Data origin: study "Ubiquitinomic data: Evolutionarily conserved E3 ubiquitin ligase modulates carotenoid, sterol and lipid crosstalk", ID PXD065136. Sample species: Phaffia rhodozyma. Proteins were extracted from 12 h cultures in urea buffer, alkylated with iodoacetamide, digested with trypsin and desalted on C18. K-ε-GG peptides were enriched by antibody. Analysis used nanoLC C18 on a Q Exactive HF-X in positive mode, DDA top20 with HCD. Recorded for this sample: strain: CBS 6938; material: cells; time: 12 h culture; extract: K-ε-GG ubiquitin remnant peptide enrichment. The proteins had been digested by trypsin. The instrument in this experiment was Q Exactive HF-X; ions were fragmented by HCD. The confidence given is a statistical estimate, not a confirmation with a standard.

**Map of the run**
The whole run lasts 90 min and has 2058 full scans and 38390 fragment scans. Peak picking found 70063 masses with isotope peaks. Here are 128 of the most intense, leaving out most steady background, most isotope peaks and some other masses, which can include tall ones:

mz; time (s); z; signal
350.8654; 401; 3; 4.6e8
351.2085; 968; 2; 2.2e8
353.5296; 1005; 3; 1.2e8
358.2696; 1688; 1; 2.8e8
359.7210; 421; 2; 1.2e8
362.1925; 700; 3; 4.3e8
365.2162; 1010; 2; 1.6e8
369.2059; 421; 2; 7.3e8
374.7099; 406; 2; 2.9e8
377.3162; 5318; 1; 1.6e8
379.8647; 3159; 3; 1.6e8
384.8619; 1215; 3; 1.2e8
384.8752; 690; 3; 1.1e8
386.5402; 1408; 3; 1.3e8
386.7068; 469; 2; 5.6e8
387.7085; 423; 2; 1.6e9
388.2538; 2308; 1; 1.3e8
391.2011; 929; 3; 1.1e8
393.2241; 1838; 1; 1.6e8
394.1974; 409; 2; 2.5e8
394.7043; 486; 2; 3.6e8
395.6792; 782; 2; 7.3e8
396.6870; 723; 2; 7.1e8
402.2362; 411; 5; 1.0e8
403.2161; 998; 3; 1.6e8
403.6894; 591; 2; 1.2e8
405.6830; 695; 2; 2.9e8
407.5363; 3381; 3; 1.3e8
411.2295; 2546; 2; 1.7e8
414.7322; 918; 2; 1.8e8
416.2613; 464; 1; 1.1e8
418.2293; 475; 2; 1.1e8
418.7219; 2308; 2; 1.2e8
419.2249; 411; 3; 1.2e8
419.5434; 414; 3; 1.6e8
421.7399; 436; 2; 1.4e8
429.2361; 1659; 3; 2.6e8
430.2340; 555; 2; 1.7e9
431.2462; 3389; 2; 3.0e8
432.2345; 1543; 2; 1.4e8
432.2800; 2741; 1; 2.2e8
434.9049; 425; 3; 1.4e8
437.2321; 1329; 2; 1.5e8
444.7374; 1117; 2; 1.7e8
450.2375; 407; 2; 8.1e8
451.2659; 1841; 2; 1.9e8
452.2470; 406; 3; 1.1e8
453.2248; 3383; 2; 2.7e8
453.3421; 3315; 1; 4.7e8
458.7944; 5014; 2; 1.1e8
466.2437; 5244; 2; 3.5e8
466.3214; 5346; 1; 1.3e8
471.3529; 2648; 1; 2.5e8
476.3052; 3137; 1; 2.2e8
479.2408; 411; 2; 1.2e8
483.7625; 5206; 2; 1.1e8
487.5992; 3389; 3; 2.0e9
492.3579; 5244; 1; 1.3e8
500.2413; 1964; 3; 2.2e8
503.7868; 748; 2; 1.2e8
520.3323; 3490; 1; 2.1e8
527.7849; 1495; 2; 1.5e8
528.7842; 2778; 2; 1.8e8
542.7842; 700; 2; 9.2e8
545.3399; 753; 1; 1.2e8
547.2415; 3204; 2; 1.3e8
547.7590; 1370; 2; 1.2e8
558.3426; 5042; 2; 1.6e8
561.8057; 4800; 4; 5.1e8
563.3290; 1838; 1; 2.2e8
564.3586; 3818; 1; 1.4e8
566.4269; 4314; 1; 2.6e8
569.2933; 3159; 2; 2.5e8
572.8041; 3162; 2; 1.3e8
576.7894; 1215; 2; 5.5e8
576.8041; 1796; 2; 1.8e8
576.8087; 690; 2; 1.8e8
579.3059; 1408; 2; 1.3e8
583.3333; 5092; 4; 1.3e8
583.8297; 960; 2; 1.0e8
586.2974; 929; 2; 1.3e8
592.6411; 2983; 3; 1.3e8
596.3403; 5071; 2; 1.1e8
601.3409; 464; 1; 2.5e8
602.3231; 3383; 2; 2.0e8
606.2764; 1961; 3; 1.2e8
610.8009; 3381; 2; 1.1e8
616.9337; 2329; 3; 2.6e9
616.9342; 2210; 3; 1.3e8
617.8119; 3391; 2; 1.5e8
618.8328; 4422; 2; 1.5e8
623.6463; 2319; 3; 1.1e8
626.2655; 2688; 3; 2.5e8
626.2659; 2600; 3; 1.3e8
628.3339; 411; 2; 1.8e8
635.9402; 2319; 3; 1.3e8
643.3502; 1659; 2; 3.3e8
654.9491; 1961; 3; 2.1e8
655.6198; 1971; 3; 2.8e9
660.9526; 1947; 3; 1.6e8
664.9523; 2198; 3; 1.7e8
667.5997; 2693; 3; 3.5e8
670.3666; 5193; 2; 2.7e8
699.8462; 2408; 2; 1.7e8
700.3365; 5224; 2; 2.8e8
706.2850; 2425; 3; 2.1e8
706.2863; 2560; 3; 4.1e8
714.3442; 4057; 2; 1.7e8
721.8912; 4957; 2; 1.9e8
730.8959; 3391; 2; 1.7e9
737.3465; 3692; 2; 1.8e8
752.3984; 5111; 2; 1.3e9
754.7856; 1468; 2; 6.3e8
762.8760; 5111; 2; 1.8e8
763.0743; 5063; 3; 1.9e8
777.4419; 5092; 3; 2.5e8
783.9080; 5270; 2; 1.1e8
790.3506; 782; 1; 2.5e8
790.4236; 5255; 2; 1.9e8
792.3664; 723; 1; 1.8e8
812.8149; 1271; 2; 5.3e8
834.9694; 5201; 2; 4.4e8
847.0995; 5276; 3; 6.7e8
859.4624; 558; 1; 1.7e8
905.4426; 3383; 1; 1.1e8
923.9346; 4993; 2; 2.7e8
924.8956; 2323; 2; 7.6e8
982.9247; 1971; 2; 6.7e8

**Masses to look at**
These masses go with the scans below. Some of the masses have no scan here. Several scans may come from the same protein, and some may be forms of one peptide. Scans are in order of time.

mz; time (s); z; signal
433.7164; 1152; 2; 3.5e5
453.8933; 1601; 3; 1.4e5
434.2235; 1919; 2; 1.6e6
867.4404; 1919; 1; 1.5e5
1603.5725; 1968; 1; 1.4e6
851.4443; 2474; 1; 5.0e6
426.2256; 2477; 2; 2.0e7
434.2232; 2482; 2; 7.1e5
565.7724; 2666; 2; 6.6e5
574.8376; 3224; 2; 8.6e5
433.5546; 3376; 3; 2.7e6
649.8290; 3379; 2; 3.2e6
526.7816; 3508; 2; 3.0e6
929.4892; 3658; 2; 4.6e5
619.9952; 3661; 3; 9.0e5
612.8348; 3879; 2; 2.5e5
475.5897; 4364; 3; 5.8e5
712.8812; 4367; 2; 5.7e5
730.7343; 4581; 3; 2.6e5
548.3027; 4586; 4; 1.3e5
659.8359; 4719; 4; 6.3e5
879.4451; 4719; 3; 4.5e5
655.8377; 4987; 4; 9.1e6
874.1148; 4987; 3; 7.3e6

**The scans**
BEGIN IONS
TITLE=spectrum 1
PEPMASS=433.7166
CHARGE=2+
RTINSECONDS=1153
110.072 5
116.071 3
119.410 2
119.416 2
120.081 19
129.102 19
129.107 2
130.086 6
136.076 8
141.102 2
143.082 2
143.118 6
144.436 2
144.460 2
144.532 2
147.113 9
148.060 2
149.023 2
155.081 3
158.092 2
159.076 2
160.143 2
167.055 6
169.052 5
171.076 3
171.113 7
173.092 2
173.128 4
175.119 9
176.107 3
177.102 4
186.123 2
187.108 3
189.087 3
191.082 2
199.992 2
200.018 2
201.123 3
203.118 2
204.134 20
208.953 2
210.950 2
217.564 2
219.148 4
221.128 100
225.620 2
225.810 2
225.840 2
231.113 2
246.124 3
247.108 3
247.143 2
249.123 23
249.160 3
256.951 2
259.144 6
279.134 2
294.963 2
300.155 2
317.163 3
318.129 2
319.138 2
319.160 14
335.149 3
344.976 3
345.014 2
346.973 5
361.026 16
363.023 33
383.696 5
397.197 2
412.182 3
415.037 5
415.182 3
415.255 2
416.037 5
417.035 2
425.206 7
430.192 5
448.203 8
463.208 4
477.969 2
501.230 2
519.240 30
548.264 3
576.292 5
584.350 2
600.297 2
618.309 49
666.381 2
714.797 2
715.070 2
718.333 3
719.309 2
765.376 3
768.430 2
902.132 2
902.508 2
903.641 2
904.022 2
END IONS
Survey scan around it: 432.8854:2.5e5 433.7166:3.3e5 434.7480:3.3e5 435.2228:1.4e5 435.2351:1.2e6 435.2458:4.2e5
Peak assignments: 147.113 = y1, 204.134 = y2, 319.160 = y3, 448.203 = y4, 519.240 = y5, 618.309 = y6, 765.376 = y7, 249.123 = b2, 129.102 = y1-H2O, 130.086 = y1-NH3, 186.123 = y2-H2O, 187.108 = y2-NH3, 430.192 = y4-H2O, 501.230 = y5-H2O, 600.297 = y6-H2O, 231.113 = b2-H2O, 221.128 = a2, 425.206 = precursor-NH3++, 143.118 = VA-CO internal, 171.113 = VA internal, 219.148 = FV-CO internal, 247.143 = FV internal, 300.155 = VAE internal, 415.182 = VAED internal, 120.081 = imm F
Top hit: TFVAEDGK (99%)
From: Catalase (A0A0F7SEQ8, Phaffia rhodozyma)

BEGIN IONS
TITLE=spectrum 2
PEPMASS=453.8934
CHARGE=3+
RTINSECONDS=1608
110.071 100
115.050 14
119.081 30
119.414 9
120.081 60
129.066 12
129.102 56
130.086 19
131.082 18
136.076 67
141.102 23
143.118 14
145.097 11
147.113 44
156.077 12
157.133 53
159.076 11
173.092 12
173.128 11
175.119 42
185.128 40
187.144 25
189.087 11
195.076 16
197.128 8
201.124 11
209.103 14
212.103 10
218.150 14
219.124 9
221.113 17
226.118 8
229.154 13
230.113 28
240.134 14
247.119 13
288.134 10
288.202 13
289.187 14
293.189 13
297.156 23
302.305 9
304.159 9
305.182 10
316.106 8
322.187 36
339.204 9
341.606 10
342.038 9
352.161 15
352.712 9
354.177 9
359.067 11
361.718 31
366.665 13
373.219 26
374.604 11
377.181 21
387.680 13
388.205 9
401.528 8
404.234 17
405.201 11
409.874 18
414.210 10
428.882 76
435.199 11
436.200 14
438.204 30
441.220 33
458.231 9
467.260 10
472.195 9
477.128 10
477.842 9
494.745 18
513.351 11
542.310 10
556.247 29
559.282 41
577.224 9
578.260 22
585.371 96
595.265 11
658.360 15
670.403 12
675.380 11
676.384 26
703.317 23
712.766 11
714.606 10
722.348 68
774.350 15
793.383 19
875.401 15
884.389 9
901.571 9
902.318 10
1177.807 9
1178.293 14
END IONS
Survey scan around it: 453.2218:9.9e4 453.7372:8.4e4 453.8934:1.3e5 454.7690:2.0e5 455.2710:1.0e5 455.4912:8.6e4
Peak assignments: 175.119 = y1, 304.159 = y2, 441.220 = y3, 221.113 = y3++, 556.247 = y4, 703.317 = y5, 352.161 = y5++, 774.350 = y6, 387.680 = y6++, 875.401 = y7, 438.204 = y7++, 494.745 = y8++, 354.177 = b2-H2O, 467.260 = b3-H2O, 110.071 = imm H, 120.081 = imm F
Top hit: EK(gg)ITAFDHER (99%)
From: Catalase (A0A0F7SEQ8, Phaffia rhodozyma)
Further peaks fit a co-eluting peptide: LAYGEPTR (2+, m/z 453.74): 185.128 = b2, 373.219 = y3, 559.282 = y5, 722.348 = y6, 793.383 = y7

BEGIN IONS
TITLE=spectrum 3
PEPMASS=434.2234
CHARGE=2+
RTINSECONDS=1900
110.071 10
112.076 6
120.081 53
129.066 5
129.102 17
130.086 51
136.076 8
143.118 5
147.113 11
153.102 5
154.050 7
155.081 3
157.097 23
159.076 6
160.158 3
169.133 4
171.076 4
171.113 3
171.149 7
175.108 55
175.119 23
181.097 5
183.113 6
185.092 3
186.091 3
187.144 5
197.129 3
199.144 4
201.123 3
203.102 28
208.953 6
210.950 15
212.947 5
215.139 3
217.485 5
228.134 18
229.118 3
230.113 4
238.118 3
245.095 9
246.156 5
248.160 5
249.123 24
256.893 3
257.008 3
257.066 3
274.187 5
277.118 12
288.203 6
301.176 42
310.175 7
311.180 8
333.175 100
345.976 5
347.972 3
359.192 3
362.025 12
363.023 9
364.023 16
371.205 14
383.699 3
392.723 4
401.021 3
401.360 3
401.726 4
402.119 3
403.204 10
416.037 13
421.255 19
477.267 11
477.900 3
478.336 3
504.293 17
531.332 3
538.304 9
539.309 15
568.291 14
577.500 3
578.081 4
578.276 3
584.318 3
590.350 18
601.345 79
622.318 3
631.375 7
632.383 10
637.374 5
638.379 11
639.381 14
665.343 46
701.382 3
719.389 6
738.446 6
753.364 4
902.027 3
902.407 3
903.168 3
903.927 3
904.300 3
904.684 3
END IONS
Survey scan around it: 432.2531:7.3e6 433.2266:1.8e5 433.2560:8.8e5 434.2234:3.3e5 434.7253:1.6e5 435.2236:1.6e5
Peak assignments: 175.119 = y1, 274.187 = y2, 421.255 = y3, 568.291 = y4, 665.343 = y5, 333.175 = y5++, 383.699 = y6++, 203.102 = b2, 504.293 = y4-CH4SO, 601.345 = y5-CH4SO, 301.176 = y5-CH4SO++, 185.092 = b2-H2O, 175.108 = a2, 120.081 = imm F
Top hit: TTPM(ox)FVR (99%)
From: Catalase (A0A0F7SEQ8, Phaffia rhodozyma)

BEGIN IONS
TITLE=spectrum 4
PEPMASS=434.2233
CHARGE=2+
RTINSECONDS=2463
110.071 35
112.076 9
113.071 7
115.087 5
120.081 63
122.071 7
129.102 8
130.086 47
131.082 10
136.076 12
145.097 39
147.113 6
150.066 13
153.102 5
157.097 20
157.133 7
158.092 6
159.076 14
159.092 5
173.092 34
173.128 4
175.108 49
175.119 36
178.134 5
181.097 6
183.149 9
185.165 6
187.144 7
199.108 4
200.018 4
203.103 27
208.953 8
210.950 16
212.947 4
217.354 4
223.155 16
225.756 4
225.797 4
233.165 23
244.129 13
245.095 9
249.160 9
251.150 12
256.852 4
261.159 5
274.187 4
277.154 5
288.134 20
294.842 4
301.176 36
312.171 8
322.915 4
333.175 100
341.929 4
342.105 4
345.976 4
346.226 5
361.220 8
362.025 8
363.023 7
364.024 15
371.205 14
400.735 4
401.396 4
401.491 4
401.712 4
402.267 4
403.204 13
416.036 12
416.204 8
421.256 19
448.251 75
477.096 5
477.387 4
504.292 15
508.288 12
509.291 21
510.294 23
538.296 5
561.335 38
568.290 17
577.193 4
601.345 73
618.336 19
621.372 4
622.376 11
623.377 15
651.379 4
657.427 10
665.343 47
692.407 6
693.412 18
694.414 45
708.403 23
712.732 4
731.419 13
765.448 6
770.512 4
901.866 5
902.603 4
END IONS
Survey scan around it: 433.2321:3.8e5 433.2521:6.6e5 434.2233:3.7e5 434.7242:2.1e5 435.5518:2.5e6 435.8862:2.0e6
Same precursor as scan 3, but 9 min later. The peaks in common include scan 3's b2, y1, y2, y3, y4, y5 and y5++.
Peak assignments: 175.119 = y1, 274.187 = y2, 421.256 = y3, 568.290 = y4, 665.343 = y5, 333.175 = y5++, 203.103 = b2, 158.092 = y1-NH3, 504.292 = y4-CH4SO, 601.345 = y5-CH4SO, 301.176 = y5-CH4SO++, 175.108 = a2, 120.081 = imm F
Top hit: TTPM(ox)FVR (99%)
From: Catalase (A0A0F7SEQ8, Phaffia rhodozyma)

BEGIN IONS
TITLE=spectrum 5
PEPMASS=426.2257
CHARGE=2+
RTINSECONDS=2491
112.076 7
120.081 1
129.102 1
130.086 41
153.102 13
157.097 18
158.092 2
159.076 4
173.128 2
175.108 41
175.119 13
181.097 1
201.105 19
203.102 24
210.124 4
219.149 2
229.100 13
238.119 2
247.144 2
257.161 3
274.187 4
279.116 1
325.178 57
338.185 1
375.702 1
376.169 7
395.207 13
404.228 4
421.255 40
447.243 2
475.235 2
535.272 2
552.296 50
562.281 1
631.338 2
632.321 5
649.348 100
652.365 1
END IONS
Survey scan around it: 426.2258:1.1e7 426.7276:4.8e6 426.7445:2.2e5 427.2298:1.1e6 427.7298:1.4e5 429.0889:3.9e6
Compared with scan 4, this peptide measures about 16.00 Da lighter. Recurring here: scan 4's b2, y1, y2 and y3. Shifted by that mass, divided by the ion's charge: that scan's y4 to 552.296, y5 to 649.348, y5++ to 325.178.
Peak assignments: 175.119 = y1, 274.187 = y2, 421.255 = y3, 552.296 = y4, 649.348 = y5, 325.178 = y5++, 375.702 = y6++, 203.102 = b2, 158.092 = y1-NH3, 257.161 = y2-NH3, 404.228 = y3-NH3, 535.272 = y4-NH3, 632.321 = y5-NH3, 175.108 = a2, 201.105 = PM-CO internal, 219.149 = FV-CO internal, 229.100 = PM internal, 247.144 = FV internal, 279.116 = MF internal, 376.169 = PMF internal, 475.235 = PMFV internal, 120.081 = imm F
Top hit: TTPMFVR (99%)
From: Catalase (A0A0F7SEQ8, Phaffia rhodozyma)

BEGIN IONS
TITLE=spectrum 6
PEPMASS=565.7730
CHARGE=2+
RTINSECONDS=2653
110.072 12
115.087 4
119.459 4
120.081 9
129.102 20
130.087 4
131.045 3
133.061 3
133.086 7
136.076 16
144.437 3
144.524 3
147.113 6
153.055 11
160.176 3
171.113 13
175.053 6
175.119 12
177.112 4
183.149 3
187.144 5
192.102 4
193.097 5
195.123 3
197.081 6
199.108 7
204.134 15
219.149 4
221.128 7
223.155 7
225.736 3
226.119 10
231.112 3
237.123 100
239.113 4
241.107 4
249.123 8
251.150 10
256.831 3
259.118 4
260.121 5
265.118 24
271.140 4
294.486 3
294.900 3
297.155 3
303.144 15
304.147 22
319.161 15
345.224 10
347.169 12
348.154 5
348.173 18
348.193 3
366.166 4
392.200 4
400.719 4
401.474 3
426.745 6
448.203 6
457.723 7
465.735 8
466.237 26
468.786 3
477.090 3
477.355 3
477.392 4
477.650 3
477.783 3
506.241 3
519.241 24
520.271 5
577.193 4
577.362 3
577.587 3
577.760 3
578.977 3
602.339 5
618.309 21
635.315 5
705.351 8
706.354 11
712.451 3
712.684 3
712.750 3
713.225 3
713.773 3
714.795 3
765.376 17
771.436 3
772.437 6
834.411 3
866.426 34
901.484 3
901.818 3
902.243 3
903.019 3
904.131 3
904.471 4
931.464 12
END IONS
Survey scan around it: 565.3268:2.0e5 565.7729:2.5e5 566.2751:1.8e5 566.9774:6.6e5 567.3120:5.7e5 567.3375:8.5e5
Against scan 1, this peptide measures about 264.11 Da heavier. Recurring here: scan 1's y1, y2, y3, y4, y5, y6 and y7.
Peak assignments: 147.113 = y1, 204.134 = y2, 319.161 = y3, 448.203 = y4, 519.241 = y5, 260.121 = y5++, 618.309 = y6, 765.376 = y7, 866.426 = y8, 265.118 = b2, 366.166 = b3, 129.102 = y1-H2O, 130.087 = y1-NH3, 506.241 = y9-H2O++, 348.154 = b3-H2O, 237.123 = a2, 348.193 = TFV internal, 120.081 = imm F, 136.076 = imm Y
Top hit: TYTFVAEDGK (99%)
From: Catalase (A0A0F7SEQ8, Phaffia rhodozyma)

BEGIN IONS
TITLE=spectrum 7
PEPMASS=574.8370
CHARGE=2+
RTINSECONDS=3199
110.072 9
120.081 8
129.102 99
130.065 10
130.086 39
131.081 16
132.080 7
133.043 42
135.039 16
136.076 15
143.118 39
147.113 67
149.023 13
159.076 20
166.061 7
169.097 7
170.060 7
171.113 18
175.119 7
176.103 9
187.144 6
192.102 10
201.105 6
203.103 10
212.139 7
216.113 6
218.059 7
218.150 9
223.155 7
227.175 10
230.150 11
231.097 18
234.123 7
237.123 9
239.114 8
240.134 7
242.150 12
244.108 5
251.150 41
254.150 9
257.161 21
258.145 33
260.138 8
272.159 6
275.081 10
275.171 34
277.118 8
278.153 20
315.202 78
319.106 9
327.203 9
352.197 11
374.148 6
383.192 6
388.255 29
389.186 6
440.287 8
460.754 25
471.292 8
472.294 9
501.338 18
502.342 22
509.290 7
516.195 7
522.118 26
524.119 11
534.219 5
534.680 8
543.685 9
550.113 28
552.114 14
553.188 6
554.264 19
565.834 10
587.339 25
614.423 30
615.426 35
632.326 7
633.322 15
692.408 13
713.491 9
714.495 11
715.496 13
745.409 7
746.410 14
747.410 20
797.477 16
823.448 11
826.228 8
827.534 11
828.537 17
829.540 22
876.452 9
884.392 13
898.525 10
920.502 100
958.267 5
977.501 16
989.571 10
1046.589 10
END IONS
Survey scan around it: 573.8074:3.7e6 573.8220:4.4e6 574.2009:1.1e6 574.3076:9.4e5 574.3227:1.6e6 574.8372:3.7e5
Peak assignments: 147.113 = y1, 587.339 = y5, 797.477 = y7, 898.525 = y8, 251.150 = b2, 352.197 = b3, 129.102 = y1-H2O, 130.086 = y1-NH3, 230.150 = y2-H2O, 509.290 = y9-H2O++, 223.155 = a2, 565.834 = precursor-H2O++, 110.072 = imm H
Top hit: LHTPIPELTK (90%)
From: Catalase (A0A0F7SEQ8, Phaffia rhodozyma)

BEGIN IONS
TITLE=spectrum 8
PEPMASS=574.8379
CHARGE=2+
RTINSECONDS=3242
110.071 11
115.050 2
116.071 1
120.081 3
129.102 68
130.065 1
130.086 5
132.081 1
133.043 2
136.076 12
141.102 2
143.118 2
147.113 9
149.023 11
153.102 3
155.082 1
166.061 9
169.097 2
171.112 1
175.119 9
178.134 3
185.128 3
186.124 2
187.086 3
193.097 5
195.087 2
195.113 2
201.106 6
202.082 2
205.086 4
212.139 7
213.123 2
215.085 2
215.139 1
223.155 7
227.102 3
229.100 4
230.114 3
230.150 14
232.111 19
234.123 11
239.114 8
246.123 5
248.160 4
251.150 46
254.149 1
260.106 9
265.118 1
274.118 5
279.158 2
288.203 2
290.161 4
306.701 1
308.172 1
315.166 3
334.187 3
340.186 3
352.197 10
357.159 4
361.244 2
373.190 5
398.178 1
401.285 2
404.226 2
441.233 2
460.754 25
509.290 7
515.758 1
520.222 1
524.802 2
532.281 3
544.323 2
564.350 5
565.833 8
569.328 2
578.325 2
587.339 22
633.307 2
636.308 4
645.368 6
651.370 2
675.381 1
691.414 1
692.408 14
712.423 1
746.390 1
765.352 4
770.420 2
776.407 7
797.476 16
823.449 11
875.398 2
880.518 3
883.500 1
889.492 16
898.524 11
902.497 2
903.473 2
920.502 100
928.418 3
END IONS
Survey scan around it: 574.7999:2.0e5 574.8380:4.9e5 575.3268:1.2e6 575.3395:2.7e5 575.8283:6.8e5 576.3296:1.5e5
The same precursor as scan 7. Recurring here: that scan's b2, b3, y1, y5, y7 and y8.
Peak assignments: 147.113 = y1, 248.160 = y2, 361.244 = y3, 587.339 = y5, 797.476 = y7, 898.524 = y8, 251.150 = b2, 352.197 = b3, 129.102 = y1-H2O, 130.086 = y1-NH3, 230.150 = y2-H2O, 569.328 = y5-H2O, 880.518 = y8-H2O, 509.290 = y9-H2O++, 334.187 = b3-H2O, 544.323 = b5-H2O, 770.420 = b7-H2O, 883.500 = b8-H2O, 223.155 = a2, 565.833 = precursor-H2O++, 340.186 = IPE internal, 441.233 = PELT internal, 651.370 = PIPELT internal, 110.071 = imm H
Top hit: LHTPIPELTK (99%)
From: Catalase (A0A0F7SEQ8, Phaffia rhodozyma)
Further peaks fit a co-eluting peptide: C(cam)VLMLQQTR (2+, m/z 574.80): 175.119 = y1, 260.106 = b2, 373.190 = b3, 404.226 = y3, 532.281 = y4, 645.368 = y5, 776.407 = y6, 889.492 = y7

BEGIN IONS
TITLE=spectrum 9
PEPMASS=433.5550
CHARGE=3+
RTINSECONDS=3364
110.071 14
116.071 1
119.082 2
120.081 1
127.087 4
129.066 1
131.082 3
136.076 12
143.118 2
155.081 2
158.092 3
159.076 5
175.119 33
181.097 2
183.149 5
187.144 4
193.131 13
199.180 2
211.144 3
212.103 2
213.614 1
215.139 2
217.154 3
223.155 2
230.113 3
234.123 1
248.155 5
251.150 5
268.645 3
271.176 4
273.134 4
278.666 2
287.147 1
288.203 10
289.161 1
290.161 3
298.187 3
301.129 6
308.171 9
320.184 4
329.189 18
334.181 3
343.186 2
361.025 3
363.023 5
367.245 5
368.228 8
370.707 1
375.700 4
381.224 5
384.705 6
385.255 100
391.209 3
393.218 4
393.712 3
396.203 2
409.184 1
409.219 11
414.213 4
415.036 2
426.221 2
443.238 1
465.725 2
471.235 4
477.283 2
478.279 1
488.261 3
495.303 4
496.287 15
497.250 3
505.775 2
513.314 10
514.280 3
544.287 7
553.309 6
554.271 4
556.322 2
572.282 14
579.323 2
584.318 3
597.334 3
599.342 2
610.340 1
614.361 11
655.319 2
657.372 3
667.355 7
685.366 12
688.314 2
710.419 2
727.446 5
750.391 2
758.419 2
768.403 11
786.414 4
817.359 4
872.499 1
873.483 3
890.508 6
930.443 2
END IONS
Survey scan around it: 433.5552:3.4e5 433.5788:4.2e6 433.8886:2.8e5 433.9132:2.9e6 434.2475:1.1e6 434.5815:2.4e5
Peak assignments: 175.119 = y1, 289.161 = y2, 426.221 = y3, 213.614 = y3++, 287.147 = y4++, 688.314 = y5, 817.359 = y6, 409.184 = y6++, 930.443 = y7, 465.725 = y7++, 155.081 = b2, 158.092 = y1-NH3, 127.087 = a2, 110.071 = imm H, 120.081 = imm F
Top hit: GPTLIEDFHNR (90%)
From: Catalase (A0A0F7SEQ8, Phaffia rhodozyma)

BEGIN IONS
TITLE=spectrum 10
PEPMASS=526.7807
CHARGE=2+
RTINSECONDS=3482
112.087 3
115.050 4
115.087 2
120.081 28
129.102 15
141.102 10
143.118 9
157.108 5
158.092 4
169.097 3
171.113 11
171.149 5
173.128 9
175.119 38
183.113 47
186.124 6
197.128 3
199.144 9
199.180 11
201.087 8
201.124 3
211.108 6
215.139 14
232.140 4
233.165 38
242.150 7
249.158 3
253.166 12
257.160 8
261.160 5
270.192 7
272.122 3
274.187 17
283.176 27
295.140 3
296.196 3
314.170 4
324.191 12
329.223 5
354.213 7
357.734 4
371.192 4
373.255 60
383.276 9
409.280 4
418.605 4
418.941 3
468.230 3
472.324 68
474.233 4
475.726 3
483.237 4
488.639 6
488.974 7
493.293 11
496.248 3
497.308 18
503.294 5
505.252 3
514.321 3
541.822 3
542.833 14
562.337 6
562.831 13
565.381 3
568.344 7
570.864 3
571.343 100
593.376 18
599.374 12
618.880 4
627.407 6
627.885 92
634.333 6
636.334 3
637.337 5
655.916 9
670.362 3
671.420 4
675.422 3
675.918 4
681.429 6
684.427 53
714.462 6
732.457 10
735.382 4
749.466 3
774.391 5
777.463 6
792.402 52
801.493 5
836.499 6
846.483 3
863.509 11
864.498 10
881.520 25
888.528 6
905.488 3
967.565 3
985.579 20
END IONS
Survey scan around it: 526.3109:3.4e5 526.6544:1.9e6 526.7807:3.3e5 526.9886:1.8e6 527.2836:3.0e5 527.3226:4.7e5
Peak assignments: 175.119 = y1, 503.294 = y4, 634.333 = y5, 735.382 = y6, 792.402 = y7, 905.488 = y8, 261.160 = b2, 157.108 = y1-H2O, 158.092 = y1-NH3, 774.391 = y7-H2O, 233.165 = a2, 112.087 = imm R-NH3, 120.081 = imm F
Top hit: FIGTMTLNR (99%)
From: Catalase (A0A0F7SEQ8, Phaffia rhodozyma)

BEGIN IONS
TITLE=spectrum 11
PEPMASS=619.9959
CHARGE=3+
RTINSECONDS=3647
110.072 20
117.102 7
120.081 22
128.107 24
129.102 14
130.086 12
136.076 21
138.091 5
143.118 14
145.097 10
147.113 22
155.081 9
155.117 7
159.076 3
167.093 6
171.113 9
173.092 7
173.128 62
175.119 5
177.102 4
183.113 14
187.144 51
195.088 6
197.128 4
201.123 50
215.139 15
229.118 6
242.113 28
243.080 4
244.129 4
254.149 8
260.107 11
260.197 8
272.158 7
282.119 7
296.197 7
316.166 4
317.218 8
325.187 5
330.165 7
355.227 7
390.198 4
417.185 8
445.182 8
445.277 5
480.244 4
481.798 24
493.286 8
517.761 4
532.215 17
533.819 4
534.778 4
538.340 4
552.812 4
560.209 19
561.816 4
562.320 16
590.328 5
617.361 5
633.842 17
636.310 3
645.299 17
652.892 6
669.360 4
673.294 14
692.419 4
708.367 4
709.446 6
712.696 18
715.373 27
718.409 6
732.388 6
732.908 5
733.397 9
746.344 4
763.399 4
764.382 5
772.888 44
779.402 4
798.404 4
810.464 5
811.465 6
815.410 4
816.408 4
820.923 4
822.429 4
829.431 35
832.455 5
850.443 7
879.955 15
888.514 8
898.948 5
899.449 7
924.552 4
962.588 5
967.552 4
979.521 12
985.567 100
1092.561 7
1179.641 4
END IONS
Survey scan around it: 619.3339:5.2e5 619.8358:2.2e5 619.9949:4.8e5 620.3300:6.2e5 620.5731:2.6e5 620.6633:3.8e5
Peak assignments: 147.113 = y1, 260.197 = y2, 317.218 = y3, 445.277 = y4, 617.361 = y6, 718.409 = y7, 888.514 = y9, 985.567 = y10, 493.286 = y10++, 561.816 = y11++, 1179.641 = y12, 590.328 = y12++, 633.842 = y13++, 715.373 = y14++, 772.888 = y15++, 829.431 = y16++, 879.955 = y17++, 201.123 = b2, 129.102 = y1-H2O, 130.086 = y1-NH3, 967.552 = y10-H2O, 552.812 = y11-H2O++, 764.382 = y15-NH3++, 820.923 = y16-NH3++, 183.113 = b2-H2O, 296.197 = b3-H2O, 173.128 = a2, 143.118 = GL-CO internal, 145.097 = TA-CO internal, 155.081 = PG internal, 167.093 = GH-CO internal, 171.113 = GL internal, 173.092 = TA internal, 187.144 = TI-CO internal, 195.088 = GH internal, 197.128 = TI-H2O internal, 215.139 = TI internal, 229.118 = ID internal, 254.149 = GLT-H2O internal, 272.158 = GLT internal, 282.119 = SGH internal, 330.165 = TID internal, 445.182 = YSGH internal, 110.072 = imm H, 136.076 = imm Y
Top hit: VTIDYSGHPGLTTAQGIK (99%)
From: Catalase (A0A0F7SEQ8, Phaffia rhodozyma)

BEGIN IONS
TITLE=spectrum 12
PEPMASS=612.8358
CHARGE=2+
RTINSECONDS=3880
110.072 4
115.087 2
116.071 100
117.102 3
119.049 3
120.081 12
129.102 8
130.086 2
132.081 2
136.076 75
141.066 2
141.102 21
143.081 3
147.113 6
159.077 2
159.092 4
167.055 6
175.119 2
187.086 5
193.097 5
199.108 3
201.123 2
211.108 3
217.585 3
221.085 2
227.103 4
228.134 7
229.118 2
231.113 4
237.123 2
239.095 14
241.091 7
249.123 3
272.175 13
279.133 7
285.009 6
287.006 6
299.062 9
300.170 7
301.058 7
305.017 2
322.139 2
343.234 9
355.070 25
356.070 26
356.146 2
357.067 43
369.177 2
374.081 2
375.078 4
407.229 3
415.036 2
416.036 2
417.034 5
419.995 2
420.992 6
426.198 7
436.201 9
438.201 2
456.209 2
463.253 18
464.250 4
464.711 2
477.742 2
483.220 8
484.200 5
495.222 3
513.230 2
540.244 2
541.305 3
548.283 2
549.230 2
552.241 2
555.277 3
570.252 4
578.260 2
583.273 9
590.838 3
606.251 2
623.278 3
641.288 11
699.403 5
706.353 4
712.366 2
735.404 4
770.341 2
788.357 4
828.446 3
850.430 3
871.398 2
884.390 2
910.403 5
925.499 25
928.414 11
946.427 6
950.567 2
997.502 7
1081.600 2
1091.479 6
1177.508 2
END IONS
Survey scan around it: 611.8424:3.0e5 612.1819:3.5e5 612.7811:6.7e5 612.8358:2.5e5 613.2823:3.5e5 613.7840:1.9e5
Peak assignments: 147.113 = y1, 343.234 = y3, 699.403 = y6, 828.446 = y7, 925.499 = y8, 463.253 = y8++, 300.170 = b2, 129.102 = y1-H2O, 130.086 = y1-NH3, 272.175 = a2, 159.092 = imm W
Top hit: IWPEEQVPVK (75%)
From: Catalase (A0A0F7SEQ8, Phaffia rhodozyma), if the peptide is right

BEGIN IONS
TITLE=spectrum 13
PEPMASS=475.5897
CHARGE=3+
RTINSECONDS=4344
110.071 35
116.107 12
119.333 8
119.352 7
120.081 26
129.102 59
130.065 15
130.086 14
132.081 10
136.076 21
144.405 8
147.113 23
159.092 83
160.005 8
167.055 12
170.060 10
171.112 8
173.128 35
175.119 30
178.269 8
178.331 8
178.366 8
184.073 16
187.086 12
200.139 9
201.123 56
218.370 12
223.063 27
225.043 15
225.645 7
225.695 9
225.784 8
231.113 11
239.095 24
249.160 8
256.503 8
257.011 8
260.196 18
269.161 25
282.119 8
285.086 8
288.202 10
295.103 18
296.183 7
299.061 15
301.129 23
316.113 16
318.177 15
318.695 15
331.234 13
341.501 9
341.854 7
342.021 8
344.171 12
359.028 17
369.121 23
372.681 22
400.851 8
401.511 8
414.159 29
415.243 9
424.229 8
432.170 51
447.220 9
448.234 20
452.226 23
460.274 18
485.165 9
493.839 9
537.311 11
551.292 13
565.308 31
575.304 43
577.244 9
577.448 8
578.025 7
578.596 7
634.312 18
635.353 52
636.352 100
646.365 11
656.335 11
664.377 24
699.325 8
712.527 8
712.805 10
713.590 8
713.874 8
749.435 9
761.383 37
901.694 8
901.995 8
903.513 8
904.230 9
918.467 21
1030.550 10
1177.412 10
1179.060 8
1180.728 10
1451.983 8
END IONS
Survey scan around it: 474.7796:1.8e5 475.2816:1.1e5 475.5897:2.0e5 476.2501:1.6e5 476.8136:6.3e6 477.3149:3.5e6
Peak assignments: 147.113 = y1, 260.196 = y2, 331.234 = y3, 460.274 = y4, 575.304 = y5, 761.383 = y6, 1030.550 = y9, 656.335 = y12++, 171.112 = b2, 452.226 = b5, 565.308 = b6, 664.377 = b7, 129.102 = y1-H2O, 130.086 = y1-NH3, 372.681 = y6-NH3++, 646.365 = b7-H2O, 424.229 = a5, 537.311 = a6, 282.119 = GSH internal, 316.113 = DEA internal, 110.071 = imm H, 159.092 = imm W
Top hit: LGSHGLVWDEALK (99%)
From: Catalase (A0A0F7SEQ8, Phaffia rhodozyma)

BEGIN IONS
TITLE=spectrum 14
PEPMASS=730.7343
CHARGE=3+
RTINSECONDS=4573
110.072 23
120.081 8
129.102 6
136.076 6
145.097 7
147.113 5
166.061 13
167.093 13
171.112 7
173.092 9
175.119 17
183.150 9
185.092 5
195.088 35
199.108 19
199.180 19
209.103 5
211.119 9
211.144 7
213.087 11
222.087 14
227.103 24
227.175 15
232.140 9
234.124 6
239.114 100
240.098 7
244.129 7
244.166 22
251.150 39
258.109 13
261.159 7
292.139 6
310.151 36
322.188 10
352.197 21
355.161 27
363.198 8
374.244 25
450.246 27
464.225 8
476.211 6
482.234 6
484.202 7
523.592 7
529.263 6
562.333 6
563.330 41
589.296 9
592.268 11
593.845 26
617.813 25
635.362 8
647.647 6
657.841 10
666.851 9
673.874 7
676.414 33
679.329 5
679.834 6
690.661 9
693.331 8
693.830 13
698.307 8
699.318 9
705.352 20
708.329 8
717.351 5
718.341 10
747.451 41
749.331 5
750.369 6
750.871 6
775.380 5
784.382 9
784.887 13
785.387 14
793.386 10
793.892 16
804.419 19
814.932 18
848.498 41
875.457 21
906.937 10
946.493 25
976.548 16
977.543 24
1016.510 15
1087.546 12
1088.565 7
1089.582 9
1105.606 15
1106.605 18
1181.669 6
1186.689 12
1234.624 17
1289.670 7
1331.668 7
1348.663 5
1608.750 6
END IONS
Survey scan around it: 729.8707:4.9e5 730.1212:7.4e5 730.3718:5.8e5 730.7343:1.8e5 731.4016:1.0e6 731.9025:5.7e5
Against scan 8, the neutral mass is about 1041.52 Da heavier. Recurring here: scan 8's b2 and b3. Shifted by that mass: that scan's y2 to 1289.670 (y11 here).
Peak assignments: 175.119 = y1, 363.198 = y3, 592.268 = y5, 705.352 = y6, 804.419 = y7, 875.457 = y8, 946.493 = y9, 1289.670 = y11, 814.932 = y14++, 251.150 = b2, 352.197 = b3, 562.333 = b5, 110.072 = imm H
Top hit: LHTPIPELTK(gg)AAVLNDTSR (99%)
From: Catalase (A0A0F7SEQ8, Phaffia rhodozyma)
Further peaks fit a co-eluting peptide: THATASELSGHVGHLSPEQETALIQFR (4+, m/z 729.87): 239.114 = b2, 310.151 = b3, 322.188 = y2, 450.246 = y3, 482.234 = b5, 563.330 = y4, 676.414 = y5, 698.307 = b7, 747.451 = y6, 848.498 = y7, 977.543 = y8

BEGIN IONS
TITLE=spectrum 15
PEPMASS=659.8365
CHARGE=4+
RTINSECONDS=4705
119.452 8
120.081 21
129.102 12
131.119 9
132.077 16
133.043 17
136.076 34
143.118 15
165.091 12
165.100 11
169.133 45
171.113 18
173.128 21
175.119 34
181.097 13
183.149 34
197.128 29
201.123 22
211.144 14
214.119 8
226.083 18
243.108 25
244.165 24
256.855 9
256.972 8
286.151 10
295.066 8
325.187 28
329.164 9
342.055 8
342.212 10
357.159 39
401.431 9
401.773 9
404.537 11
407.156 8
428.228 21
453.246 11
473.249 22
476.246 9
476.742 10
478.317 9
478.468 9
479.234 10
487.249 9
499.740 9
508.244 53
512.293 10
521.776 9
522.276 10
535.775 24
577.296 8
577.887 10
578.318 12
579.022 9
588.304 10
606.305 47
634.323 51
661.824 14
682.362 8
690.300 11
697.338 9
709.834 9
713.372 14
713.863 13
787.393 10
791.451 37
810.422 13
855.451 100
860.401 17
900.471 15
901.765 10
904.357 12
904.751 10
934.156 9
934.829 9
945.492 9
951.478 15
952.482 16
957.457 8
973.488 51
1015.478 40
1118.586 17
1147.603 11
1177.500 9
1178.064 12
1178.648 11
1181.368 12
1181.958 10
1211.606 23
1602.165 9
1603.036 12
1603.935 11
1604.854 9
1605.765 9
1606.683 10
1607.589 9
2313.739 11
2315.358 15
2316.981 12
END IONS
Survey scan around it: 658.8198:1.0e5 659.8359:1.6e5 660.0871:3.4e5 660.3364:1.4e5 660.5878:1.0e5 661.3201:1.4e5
Peak assignments: 175.119 = y1, 512.293 = y4, 855.451 = y7, 428.228 = y7++, 1015.478 = y8, 508.244 = y8++, 1211.606 = y10, 606.305 = y10++, 404.537 = y10+++, 171.113 = b2, 682.362 = b6, 810.422 = b7, 973.488 = b8, 487.249 = b8++, 535.775 = b9++, 713.372 = b12++, 791.451 = y7-CH4SO, 951.478 = y8-CH4SO, 476.246 = y8-CH4SO++, 1147.603 = y10-CH4SO, 661.824 = y11-NH3++, 143.118 = a2, 945.492 = a8, 325.187 = PIN internal, 357.159 = PVC(cam) internal, 453.246 = PINQ internal, 120.081 = imm F, 133.043 = imm C(cam), 136.076 = imm Y, 952.482 = y8-CH4SO 13C
Top hit: LGINFHQYPINQPVC(cam)PVM(ox)SHIR (90%)
From: Catalase (A0A0F7SEQ8, Phaffia rhodozyma)

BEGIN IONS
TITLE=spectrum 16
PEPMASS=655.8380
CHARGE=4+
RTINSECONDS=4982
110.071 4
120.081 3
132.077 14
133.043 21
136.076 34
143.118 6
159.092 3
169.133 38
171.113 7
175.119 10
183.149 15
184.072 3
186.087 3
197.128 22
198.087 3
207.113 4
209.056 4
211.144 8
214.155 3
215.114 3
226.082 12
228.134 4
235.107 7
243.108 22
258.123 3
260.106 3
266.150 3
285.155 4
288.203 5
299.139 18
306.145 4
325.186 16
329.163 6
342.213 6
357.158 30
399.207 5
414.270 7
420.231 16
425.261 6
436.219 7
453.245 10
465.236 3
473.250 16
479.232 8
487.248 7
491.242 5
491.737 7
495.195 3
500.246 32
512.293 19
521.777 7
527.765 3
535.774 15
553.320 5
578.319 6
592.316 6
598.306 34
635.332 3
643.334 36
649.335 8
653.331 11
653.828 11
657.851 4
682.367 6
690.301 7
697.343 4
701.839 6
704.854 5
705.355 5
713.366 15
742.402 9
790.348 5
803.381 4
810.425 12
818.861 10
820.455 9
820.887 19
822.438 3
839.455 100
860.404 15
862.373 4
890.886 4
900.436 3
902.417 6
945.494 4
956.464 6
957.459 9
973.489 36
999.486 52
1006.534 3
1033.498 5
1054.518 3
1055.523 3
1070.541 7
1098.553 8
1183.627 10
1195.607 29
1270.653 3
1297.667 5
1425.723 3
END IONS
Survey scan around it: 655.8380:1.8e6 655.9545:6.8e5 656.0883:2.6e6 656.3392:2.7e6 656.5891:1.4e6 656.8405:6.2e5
Against scan 15, this peptide measures about 15.99 Da lighter. Recurring here: that scan's b6, b7, b8, b8++, b9++, b12++, y1 and y4. Shifted by that mass, divided by the ion's charge: scan 15's y7 to 839.455, y7++ to 420.231, y8 to 999.486, y8++ to 500.246, y10 to 1195.607.
Peak assignments: 175.119 = y1, 288.203 = y2, 425.261 = y3, 512.293 = y4, 643.334 = y5, 215.114 = y5+++, 742.402 = y6, 839.455 = y7, 420.231 = y7++, 999.486 = y8, 500.246 = y8++, 1098.553 = y9, 1195.607 = y10, 598.306 = y10++, 399.207 = y10+++, 171.113 = b2, 682.367 = b6, 810.425 = b7, 973.489 = b8, 487.248 = b8++, 1070.541 = b9, 535.774 = b9++, 1183.627 = b10, 592.316 = b10++, 1297.667 = b11, 649.335 = b11++, 1425.723 = b12, 713.366 = b12++, 491.242 = y8-H2O++, 491.737 = y8-NH3++, 653.331 = y11-H2O++, 653.828 = y11-NH3++, 956.464 = b8-NH3, 704.854 = b12-NH3++, 143.118 = a2, 945.494 = a8, 169.133 = PV-CO internal, 183.149 = PI-CO internal, 197.128 = PV internal, 211.144 = PI internal, 228.134 = IN internal, 260.106 = VC(cam) internal, 285.155 = GIN internal, 325.186 = PIN internal, 357.158 = PVC(cam) internal, 453.245 = PINQ internal, 110.071 = imm H, 120.081 = imm F, 133.043 = imm C(cam), 136.076 = imm Y, 705.355 = b12-NH3++ 13C
Top hit: LGINFHQYPINQPVC(cam)PVMSHIR (99%)
From: Catalase (A0A0F7SEQ8, Phaffia rhodozyma)
Further peaks fit a co-eluting peptide: GGAGSGGGSC(cam)YGC(cam)GQVGHLAR (3+, m/z 655.62): 186.087 = b3, 243.108 = b4, 553.320 = y5, 1054.518 = y10

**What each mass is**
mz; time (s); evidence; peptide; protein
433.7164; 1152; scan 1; TFVAEDGK; Catalase (A0A0F7SEQ8)
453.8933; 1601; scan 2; EK(gg)ITAFDHER; Catalase (A0A0F7SEQ8)
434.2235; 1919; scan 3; TTPM(ox)FVR; Catalase (A0A0F7SEQ8)
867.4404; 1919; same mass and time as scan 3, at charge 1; TTPM(ox)FVR; Catalase (A0A0F7SEQ8)
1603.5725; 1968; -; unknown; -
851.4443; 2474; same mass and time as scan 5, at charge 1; TTPMFVR; Catalase (A0A0F7SEQ8)
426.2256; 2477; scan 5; TTPMFVR; Catalase (A0A0F7SEQ8)
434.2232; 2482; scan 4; TTPM(ox)FVR; Catalase (A0A0F7SEQ8)
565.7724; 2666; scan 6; TYTFVAEDGK; Catalase (A0A0F7SEQ8)
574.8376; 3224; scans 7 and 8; LHTPIPELTK; Catalase (A0A0F7SEQ8)
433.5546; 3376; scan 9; GPTLIEDFHNR; Catalase (A0A0F7SEQ8)
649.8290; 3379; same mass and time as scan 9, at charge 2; GPTLIEDFHNR; Catalase (A0A0F7SEQ8)
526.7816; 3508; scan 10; FIGTMTLNR; Catalase (A0A0F7SEQ8)
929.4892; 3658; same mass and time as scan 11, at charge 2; VTIDYSGHPGLTTAQGIK; Catalase (A0A0F7SEQ8)
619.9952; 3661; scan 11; VTIDYSGHPGLTTAQGIK; Catalase (A0A0F7SEQ8)
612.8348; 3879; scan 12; IWPEEQVPVK (uncertain); Catalase (A0A0F7SEQ8), if the peptide is right
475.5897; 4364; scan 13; LGSHGLVWDEALK; Catalase (A0A0F7SEQ8)
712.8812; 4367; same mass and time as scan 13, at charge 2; LGSHGLVWDEALK; Catalase (A0A0F7SEQ8)
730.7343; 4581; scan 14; LHTPIPELTK(gg)AAVLNDTSR; Catalase (A0A0F7SEQ8)
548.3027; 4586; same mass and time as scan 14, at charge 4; LHTPIPELTK(gg)AAVLNDTSR; Catalase (A0A0F7SEQ8)
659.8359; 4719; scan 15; LGINFHQYPINQPVC(cam)PVM(ox)SHIR; Catalase (A0A0F7SEQ8)
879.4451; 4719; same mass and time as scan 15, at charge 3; LGINFHQYPINQPVC(cam)PVM(ox)SHIR; Catalase (A0A0F7SEQ8)
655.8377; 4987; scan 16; LGINFHQYPINQPVC(cam)PVMSHIR; Catalase (A0A0F7SEQ8)
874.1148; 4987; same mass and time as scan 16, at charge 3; LGINFHQYPINQPVC(cam)PVMSHIR; Catalase (A0A0F7SEQ8)

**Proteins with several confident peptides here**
- Scans 1, 2, 3, 4, 5, 6, 7, 8, 9, 10, 11, 13, 14, 15 and 16: 11 peptides of Catalase (A0A0F7SEQ8, Phaffia rhodozyma). These scans cover residues 33-50, 64-84, 103-128, 239-248, 260-272, 332-340 and 386-407 of its 715 residues. Scan 12 may belong here too.